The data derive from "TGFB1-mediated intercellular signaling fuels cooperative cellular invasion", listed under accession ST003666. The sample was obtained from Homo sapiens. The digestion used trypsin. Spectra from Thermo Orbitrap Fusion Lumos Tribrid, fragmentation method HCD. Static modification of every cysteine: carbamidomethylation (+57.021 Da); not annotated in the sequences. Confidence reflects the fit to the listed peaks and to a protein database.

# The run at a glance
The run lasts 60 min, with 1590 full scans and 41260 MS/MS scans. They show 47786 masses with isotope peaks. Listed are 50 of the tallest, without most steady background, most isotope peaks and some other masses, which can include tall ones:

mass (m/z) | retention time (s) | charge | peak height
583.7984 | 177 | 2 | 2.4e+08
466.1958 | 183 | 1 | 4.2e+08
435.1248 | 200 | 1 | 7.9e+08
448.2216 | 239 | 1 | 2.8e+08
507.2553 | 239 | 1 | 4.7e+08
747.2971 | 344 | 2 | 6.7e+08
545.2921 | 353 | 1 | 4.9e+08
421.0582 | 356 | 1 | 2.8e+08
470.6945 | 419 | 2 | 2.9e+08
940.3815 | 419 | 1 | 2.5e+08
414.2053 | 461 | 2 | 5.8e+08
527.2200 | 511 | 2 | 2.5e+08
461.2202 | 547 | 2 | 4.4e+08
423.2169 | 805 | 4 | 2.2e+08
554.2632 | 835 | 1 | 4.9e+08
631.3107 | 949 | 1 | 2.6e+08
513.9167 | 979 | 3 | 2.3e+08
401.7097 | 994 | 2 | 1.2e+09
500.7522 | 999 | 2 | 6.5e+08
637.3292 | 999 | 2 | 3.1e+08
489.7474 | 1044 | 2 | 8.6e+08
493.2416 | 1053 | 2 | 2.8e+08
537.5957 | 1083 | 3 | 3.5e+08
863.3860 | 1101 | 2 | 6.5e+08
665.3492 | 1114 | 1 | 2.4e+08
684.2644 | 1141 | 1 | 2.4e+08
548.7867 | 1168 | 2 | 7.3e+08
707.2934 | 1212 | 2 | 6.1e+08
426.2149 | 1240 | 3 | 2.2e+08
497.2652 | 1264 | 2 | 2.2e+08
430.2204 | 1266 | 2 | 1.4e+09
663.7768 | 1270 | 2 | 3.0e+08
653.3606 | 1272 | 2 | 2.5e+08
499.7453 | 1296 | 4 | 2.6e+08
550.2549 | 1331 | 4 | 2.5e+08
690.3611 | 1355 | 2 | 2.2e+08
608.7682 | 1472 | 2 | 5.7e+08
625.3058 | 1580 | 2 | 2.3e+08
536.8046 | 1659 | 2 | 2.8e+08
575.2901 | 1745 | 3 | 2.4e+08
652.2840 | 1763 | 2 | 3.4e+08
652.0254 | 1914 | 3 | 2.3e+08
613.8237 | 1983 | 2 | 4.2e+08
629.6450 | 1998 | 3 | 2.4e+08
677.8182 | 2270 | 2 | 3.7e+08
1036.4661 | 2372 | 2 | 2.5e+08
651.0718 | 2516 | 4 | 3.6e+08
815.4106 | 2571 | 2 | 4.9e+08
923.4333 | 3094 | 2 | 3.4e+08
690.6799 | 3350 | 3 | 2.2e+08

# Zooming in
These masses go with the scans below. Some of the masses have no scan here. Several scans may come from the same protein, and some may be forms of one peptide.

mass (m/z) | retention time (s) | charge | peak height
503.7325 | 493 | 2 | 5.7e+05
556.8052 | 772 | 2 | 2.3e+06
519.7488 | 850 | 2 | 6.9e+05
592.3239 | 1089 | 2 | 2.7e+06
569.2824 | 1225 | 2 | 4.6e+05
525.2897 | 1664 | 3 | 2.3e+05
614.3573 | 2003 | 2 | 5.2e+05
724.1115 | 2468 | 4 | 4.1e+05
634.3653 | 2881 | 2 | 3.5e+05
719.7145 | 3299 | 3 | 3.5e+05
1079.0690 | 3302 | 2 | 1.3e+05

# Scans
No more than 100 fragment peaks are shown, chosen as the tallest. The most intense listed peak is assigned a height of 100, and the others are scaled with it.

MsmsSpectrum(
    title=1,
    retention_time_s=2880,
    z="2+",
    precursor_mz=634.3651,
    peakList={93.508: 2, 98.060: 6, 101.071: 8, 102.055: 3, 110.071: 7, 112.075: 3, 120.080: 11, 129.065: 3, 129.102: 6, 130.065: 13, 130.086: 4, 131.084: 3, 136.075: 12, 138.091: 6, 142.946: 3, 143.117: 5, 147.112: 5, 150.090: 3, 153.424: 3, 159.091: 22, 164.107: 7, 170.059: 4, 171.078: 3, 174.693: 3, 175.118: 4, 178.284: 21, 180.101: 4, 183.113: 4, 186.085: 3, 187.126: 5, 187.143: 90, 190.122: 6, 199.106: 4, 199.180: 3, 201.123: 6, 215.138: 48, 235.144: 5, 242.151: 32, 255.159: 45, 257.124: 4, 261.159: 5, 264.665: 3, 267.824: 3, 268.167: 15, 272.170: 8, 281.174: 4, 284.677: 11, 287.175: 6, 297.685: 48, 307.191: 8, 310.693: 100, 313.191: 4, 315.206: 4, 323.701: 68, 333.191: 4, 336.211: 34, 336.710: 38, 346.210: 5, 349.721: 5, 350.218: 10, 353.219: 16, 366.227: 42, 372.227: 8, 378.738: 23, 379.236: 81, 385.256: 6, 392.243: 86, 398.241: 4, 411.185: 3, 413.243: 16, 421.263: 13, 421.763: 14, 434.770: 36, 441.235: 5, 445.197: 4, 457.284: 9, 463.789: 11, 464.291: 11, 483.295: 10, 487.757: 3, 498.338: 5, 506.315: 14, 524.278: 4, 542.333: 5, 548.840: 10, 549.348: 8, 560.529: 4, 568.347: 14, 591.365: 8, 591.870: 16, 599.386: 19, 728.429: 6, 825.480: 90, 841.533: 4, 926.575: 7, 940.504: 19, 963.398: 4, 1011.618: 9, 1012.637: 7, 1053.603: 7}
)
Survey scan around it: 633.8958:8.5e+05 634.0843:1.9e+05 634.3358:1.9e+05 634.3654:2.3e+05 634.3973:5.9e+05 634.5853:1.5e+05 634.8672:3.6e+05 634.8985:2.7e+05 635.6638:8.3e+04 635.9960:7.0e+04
Peptide call: TLIDPETLLPR
ID confidence: almost certain, 99%
Source protein: Cullin-associated NEDD8-dissociated protein 1 (CAND1, Q86VP6)
Fragment matches: imm(E) (102.055), y1 (175.118), a2 (187.143), b2 (215.138), y2 (272.170), y3 (385.256), y7++ (413.243), internal PETL (441.235), y4 (498.338), y5 (599.386), y6 (728.429), y7 (825.480), y8 (940.504)

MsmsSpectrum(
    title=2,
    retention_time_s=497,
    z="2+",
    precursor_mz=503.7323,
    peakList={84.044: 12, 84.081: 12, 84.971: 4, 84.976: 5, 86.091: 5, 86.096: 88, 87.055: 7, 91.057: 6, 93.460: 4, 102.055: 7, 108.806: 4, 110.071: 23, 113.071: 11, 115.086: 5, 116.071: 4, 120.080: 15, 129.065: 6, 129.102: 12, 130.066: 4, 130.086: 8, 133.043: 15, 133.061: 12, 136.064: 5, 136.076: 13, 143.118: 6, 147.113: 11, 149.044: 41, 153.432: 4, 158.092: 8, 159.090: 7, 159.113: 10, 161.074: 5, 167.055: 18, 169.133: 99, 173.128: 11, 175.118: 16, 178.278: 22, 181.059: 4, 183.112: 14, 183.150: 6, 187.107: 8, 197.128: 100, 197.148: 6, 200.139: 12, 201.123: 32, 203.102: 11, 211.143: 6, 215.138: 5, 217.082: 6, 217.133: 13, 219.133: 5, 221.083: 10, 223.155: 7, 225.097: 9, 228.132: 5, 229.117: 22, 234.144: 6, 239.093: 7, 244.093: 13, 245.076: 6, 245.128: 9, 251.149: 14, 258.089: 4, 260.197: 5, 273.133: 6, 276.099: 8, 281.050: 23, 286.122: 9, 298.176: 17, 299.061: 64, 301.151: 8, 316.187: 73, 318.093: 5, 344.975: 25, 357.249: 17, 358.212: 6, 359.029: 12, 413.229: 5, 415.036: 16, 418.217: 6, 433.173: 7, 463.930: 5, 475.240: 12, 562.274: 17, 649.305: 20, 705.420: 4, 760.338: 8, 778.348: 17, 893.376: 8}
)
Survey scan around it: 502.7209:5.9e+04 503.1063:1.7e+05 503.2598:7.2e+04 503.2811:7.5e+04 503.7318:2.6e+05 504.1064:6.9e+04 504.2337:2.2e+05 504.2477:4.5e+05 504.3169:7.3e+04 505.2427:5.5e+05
Peptide call: LDESSGGWR
ID confidence: almost certain, 98%
Source protein: Deoxyribonuclease-2-alpha (DNASE2, O00115)
Fragment matches: imm(E-H2O) (84.044), imm(L/I) (86.096), imm(E) (102.055), y1-NH3 (158.092), imm(W) (159.090), y1 (175.118), a2 (201.123), b2 (229.117), y3 (418.217), y4 (475.240), y5 (562.274), y6 (649.305), y7-H2O (760.338), y7 (778.348), y8 (893.376)

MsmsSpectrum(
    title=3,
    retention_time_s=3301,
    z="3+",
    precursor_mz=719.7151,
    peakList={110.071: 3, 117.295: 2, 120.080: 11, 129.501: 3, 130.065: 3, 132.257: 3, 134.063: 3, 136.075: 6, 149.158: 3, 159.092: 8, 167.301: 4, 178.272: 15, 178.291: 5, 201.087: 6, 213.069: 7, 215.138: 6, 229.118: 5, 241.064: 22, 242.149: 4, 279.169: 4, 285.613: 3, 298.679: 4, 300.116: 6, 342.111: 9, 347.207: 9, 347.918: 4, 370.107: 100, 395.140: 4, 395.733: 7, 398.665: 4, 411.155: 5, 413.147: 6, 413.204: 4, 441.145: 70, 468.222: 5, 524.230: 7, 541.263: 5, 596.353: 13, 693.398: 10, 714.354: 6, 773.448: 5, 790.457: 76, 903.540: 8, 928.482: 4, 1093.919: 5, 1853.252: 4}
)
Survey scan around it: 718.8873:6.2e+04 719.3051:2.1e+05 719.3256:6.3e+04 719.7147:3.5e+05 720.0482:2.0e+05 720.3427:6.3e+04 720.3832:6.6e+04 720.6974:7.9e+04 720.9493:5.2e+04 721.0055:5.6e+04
Peptide call: EIWGVEPSDLQIPPPNIPR
ID confidence: highly likely, 90%
Source protein: Glycogen phosphorylase, brain form (PYGB, P11216)
Fragment matches: imm(W) (159.092), a2 (215.138), y5++ (298.679), internal PSD (300.116), y6++ (347.207), y7++ (395.733), internal VEPS (413.204), b4-H2O (468.222), internal PSDLQ (541.263), y5 (596.353), y6 (693.398), b6 (714.354), y7 (790.457), y8 (903.540)

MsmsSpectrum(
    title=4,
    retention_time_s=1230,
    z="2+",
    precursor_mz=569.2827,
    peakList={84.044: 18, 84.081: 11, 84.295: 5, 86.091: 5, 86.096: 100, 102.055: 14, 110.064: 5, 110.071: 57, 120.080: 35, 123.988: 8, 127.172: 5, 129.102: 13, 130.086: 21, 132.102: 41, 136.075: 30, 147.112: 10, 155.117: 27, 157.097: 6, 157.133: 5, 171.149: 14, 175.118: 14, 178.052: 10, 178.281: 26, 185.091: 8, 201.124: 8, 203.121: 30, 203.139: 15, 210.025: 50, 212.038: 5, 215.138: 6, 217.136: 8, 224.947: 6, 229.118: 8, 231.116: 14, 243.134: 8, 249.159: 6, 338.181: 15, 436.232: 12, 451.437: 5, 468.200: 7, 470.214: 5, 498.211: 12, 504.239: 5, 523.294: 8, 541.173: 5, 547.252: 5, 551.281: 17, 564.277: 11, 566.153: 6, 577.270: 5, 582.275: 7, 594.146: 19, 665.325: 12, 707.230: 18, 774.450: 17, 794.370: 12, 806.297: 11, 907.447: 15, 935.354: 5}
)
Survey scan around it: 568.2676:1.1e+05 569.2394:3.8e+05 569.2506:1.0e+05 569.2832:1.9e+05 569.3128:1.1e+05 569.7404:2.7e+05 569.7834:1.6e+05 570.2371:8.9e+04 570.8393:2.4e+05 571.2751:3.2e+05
Peptide call: VMLETPEYR
ID confidence: almost certain, 99%
Source protein: CYFIP-related Rac1 interactor B (CYRIB, Q9NUQ9) (or a close relative)
Fragment matches: imm(E-H2O) (84.044), imm(L/I) (86.096), imm(E) (102.055), imm(Y) (136.075), y1 (175.118), a2 (203.121), b2 (231.116), y2 (338.181), y4-NH3 (547.252), y4 (564.277), y5 (665.325), y6 (794.370), y7 (907.447)

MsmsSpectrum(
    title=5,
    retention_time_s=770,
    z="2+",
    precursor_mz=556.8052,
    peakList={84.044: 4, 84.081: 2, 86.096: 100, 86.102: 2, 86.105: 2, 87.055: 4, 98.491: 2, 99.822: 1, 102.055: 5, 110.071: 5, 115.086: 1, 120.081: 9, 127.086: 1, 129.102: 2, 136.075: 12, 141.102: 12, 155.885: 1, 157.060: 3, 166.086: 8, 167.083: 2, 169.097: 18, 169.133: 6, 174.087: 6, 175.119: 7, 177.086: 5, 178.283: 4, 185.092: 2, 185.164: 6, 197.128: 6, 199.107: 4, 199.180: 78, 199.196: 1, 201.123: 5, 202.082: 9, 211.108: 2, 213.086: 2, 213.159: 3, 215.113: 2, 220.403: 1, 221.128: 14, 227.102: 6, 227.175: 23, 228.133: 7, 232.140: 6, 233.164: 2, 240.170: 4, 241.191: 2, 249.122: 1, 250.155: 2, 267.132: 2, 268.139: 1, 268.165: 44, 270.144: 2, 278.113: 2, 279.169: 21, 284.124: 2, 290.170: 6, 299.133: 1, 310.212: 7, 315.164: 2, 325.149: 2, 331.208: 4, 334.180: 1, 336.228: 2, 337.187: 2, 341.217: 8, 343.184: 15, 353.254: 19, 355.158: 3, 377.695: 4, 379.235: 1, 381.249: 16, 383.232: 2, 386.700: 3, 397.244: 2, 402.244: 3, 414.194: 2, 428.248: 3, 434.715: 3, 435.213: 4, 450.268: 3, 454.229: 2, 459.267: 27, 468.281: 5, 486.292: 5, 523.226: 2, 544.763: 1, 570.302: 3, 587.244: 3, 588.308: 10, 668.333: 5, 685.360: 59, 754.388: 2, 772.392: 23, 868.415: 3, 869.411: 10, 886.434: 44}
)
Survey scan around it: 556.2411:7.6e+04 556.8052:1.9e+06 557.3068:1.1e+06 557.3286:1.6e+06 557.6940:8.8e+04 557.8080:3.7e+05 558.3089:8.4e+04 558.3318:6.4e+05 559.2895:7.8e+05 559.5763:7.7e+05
Peptide call: LINSPEGAVGR
ID confidence: almost certain, 99%
Source protein: Deoxyribonuclease-2-alpha (DNASE2, O00115)
Fragment matches: imm(E-H2O) (84.044), imm(L/I) (86.096), imm(N) (87.055), imm(E) (102.055), internal SP-H2O (167.083), internal NS-CO (174.087), y1 (175.119), internal SP (185.092), internal PE-CO (199.107), a2 (199.180), internal NS (202.082), y2-NH3 (215.113), internal PE (227.102), b2 (227.175), internal IN (228.133), y2 (232.140), internal PEG (284.124), internal NSP (299.133), internal INS (315.164), y3 (331.208), y7-H2O++ (334.180), b3 (341.217), y7++ (343.184), internal PEGA (355.158), y8-H2O++ (377.695), y8++ (386.700), y4 (402.244), b4 (428.248), y9-H2O++ (434.715), y9-NH3++ (435.213), internal PEGAV (454.229), y5 (459.267), y6-H2O (570.302), y6 (588.308), y7-NH3 (668.333), y7 (685.360), y8-H2O (754.388), y8 (772.392), y9-NH3 (869.411), y9 (886.434)

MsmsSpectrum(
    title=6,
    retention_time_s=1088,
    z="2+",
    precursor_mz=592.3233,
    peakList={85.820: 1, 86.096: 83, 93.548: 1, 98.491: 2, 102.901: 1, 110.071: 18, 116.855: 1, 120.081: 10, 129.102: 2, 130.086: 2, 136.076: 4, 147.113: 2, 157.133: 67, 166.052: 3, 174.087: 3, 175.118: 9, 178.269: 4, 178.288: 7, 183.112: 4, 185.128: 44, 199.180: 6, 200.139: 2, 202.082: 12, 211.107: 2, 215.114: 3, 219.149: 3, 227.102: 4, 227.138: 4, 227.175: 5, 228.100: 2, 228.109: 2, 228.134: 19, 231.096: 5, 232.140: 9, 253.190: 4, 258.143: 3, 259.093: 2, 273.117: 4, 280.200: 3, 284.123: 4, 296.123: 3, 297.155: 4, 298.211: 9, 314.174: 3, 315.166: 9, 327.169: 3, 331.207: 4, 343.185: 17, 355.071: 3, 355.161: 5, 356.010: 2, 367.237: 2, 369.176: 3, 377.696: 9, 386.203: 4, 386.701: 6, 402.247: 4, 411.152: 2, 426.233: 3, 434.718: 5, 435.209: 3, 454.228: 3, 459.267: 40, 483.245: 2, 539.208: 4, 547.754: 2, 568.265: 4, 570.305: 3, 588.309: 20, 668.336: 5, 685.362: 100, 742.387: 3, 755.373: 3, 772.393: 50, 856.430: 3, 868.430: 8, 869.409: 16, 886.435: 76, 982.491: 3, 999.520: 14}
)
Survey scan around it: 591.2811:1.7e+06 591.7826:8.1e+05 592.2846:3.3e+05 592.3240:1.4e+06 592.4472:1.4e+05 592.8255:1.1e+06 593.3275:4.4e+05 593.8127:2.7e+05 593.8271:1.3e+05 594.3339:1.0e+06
Against scan 5, this peptide measures about 71.04 Da heavier. The peaks in common include that scan's y4, y5, y6, y7, y7++, y8, y8++ and y9. Moved by the same mass: scan 5's b2 to 298.211 (b3 here).
Peptide call: ALINSPEGAVGR
ID confidence: almost certain, 99%
Source protein: Deoxyribonuclease-2-alpha (DNASE2, O00115)
Fragment matches: imm(L/I) (86.096), a2 (157.133), internal NS-CO (174.087), y1 (175.118), b2 (185.128), internal LI-CO (199.180), internal IN-CO (200.139), internal NS (202.082), y2-NH3 (215.114), internal PE (227.102), internal LI (227.175), internal IN (228.134), y2 (232.140), b3-H2O (280.200), internal PEG (284.123), internal INS-H2O (297.155), b3 (298.211), internal INS (315.166), y3 (331.207), y7++ (343.185), internal PEGA (355.161), y8-H2O++ (377.696), y8++ (386.701), y4 (402.247), y9-H2O++ (434.718), y9-NH3++ (435.209), internal PEGAV (454.228), y5 (459.267), y6 (588.309), y7-NH3 (668.336), y7 (685.362), y8-NH3 (755.373), y8 (772.393), y9-H2O (868.430), y9-NH3 (869.409), y9 (886.435), y10-NH3 (982.491), y10 (999.520)

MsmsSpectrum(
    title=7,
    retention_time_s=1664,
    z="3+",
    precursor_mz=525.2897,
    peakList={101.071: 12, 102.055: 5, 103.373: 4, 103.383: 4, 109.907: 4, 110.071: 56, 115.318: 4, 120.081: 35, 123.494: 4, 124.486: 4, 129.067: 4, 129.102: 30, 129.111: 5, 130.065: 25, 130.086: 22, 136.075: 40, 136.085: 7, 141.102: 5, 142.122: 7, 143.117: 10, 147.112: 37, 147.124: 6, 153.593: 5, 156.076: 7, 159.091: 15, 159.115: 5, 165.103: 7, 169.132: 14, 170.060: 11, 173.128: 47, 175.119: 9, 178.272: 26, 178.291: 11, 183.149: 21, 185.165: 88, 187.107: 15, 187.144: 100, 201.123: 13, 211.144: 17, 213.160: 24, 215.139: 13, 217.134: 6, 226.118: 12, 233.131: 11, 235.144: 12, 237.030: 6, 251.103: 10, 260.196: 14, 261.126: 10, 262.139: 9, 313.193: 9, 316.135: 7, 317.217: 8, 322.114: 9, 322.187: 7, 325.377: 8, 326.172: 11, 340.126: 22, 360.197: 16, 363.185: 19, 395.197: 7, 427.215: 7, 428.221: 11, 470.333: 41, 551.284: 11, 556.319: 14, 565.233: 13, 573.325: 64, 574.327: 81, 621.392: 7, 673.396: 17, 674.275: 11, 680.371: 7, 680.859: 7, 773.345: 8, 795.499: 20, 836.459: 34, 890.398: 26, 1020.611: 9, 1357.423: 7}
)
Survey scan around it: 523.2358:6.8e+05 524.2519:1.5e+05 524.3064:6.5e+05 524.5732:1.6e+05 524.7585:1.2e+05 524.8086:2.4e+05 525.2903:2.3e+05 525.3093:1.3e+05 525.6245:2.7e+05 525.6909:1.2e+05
Peptide call: TISDHPQPIDPLLK
ID confidence: almost certain, 99%
Source protein: Cullin-associated NEDD8-dissociated protein 1 (CAND1, Q86VP6)
Fragment matches: imm(Q) (101.071), imm(H) (110.071), y1-H2O (129.102), y1-NH3 (130.086), y1 (147.112), y3++ (187.144), b2 (215.139), y2 (260.196), internal SDH-H2O (322.114), internal PID (326.172), internal SDH (340.126), y4 (470.333), internal PQPID (551.284), y12++ (680.371), y7 (795.499), y9 (1020.611)

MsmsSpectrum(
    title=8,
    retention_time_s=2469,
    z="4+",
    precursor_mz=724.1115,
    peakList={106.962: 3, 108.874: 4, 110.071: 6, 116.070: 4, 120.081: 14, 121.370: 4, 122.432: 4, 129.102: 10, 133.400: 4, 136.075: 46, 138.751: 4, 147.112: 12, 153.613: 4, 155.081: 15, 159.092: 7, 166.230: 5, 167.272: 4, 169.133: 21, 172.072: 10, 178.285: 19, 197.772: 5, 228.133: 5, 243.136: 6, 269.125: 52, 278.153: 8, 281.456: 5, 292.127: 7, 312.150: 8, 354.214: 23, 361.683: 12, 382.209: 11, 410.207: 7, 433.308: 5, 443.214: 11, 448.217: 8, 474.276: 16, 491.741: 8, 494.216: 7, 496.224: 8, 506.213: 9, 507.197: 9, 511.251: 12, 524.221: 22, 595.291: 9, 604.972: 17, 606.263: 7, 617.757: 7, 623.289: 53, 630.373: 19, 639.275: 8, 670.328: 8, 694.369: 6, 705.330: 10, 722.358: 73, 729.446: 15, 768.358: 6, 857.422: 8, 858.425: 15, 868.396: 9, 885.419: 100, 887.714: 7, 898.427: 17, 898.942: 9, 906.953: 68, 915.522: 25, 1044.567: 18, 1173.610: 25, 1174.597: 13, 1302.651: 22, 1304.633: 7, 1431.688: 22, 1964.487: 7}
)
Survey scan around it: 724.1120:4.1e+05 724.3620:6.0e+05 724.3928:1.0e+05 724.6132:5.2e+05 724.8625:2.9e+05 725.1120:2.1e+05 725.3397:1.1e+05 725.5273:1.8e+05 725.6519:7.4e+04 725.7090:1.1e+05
Peptide call: NNASHVVYPVPGNLEEEEWVRPVMK
ID confidence: almost certain, 99%
Source protein: SWI/SNF complex subunit SMARCC2 (SMARCC2, Q8TAQ2)
Fragment matches: imm(H) (110.071), y1-H2O (129.102), imm(Y) (136.075), y1 (147.112), internal PG (155.081), imm(W) (159.092), internal GN (172.072), internal NL (228.133), internal LE (243.136), internal PGN (269.125), y2 (278.153), b6++ (312.150), b7++ (361.683), internal PGNL (382.209), b8++ (443.214), y4 (474.276), b9++ (491.741), a5 (496.224), b5-H2O (506.213), b5-NH3 (507.197), internal PGNLE (511.251), b5 (524.221), a6 (595.291), y15+++ (604.972), b6-NH3 (606.263), b6 (623.289), y5 (630.373), b7-NH3 (705.330), b7 (722.358), y6 (729.446), a8 (857.422), y14++ (858.425), b8-NH3 (868.396), b8 (885.419), y15++ (906.953), y7 (915.522), y8 (1044.567), y9 (1173.610), y10 (1302.651), y11 (1431.688)

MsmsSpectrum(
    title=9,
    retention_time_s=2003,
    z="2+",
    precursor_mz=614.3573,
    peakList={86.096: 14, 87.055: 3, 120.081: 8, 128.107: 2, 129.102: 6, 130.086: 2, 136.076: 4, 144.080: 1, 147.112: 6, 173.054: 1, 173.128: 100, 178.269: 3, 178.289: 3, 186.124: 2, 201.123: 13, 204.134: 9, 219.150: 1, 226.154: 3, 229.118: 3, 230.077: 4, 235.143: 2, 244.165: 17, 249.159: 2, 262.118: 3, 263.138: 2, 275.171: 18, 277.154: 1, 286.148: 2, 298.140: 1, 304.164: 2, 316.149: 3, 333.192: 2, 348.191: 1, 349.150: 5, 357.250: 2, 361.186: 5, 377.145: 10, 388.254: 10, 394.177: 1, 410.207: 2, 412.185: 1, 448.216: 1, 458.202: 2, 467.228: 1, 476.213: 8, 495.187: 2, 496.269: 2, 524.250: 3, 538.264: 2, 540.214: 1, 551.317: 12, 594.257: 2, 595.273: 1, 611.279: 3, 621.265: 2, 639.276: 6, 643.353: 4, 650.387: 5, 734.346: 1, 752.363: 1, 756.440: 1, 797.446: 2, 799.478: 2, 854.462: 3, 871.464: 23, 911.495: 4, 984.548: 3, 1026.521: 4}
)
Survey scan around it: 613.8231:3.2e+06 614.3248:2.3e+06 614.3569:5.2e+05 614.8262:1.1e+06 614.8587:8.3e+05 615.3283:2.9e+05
Peptide call: REPLFLDLPK
ID confidence: almost certain, 99%
Source protein: Cathepsin L2 (CTSV, O60911)
Fragment matches: imm(L/I) (86.096), imm(F) (120.081), y1-H2O (129.102), y1-NH3 (130.086), y1 (147.112), y2-H2O (226.154), y2 (244.165), b2 (286.148), y3 (357.250), b5 (643.353), b6 (756.440), b7 (871.464), b8 (984.548)

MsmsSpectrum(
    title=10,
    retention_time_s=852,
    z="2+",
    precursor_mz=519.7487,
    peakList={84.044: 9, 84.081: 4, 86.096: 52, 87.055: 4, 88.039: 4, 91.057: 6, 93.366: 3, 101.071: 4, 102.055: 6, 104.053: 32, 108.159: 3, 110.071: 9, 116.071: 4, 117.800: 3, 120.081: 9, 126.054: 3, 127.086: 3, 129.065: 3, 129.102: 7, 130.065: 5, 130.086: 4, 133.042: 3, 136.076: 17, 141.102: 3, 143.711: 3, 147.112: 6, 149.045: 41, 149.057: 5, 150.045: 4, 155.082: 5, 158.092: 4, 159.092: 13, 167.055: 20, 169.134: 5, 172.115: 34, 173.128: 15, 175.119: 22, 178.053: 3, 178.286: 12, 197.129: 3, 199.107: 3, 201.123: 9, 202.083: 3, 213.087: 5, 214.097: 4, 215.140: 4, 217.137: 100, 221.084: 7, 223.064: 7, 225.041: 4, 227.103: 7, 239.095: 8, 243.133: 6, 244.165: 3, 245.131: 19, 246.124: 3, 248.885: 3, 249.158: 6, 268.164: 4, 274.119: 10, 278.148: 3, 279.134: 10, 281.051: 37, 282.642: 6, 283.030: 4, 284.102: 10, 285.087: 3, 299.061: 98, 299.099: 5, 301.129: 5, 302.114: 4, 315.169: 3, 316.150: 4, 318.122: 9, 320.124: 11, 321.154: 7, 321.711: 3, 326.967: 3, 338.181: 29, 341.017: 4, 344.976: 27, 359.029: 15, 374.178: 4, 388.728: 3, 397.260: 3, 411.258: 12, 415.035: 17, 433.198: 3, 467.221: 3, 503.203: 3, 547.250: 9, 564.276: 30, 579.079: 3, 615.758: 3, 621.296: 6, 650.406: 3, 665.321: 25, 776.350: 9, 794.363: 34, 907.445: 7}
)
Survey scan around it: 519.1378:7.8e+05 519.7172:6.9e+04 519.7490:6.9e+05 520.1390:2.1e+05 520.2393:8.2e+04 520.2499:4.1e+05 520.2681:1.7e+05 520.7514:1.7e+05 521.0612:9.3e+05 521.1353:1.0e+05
Against scan 4, this peptide measures about 99.07 Da lighter. The peaks in common include that scan's y1, y2, y4, y5, y6 and y7.
Peptide call: MLETPEYR
ID confidence: almost certain, 99%
Source protein: CYFIP-related Rac1 interactor B (CYRIB, Q9NUQ9) (or a close relative)
Fragment matches: imm(E-H2O) (84.044), imm(L/I) (86.096), imm(E) (102.055), imm(M) (104.053), imm(Y) (136.076), y1-NH3 (158.092), y1 (175.119), a2 (217.137), b2 (245.131), y4++ (282.642), y2-NH3 (321.154), y2 (338.181), b3 (374.178), y3 (467.221), y4-NH3 (547.250), y4 (564.276), y5 (665.321), y6-H2O (776.350), y6 (794.363), y7 (907.445)

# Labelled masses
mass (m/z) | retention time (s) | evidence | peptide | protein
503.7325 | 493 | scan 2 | LDESSGGWR | DNASE2
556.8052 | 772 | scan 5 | LINSPEGAVGR | DNASE2
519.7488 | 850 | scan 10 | MLETPEYR | CYRIB (or a close relative)
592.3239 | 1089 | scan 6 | ALINSPEGAVGR | DNASE2
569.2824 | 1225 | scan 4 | VMLETPEYR | CYRIB (or a close relative)
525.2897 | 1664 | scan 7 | TISDHPQPIDPLLK | CAND1
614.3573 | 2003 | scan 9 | REPLFLDLPK | CTSV
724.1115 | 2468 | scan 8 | NNASHVVYPVPGNLEEEEWVRPVMK | SMARCC2
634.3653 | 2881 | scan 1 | TLIDPETLLPR | CAND1
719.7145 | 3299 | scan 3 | EIWGVEPSDLQIPPPNIPR | PYGB
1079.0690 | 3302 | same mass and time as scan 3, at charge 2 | EIWGVEPSDLQIPPPNIPR | PYGB

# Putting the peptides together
- Scans 1 and 7: 2 peptides of Cullin-associated NEDD8-dissociated protein 1 (CAND1, Q86VP6). These scans cover residues 959-969 and 992-1005 of its 1230 residues.
- Scans 2, 5 and 6: 3 peptides of Deoxyribonuclease-2-alpha (DNASE2, O00115). These scans cover residues 54-62 and 66-77 of its 360 residues.
- Scans 4 and 10: 2 peptides of CYFIP-related Rac1 interactor B (CYRIB, Q9NUQ9). These scans cover residues 233-241 of its 324 residues. Each could also come from a close relative.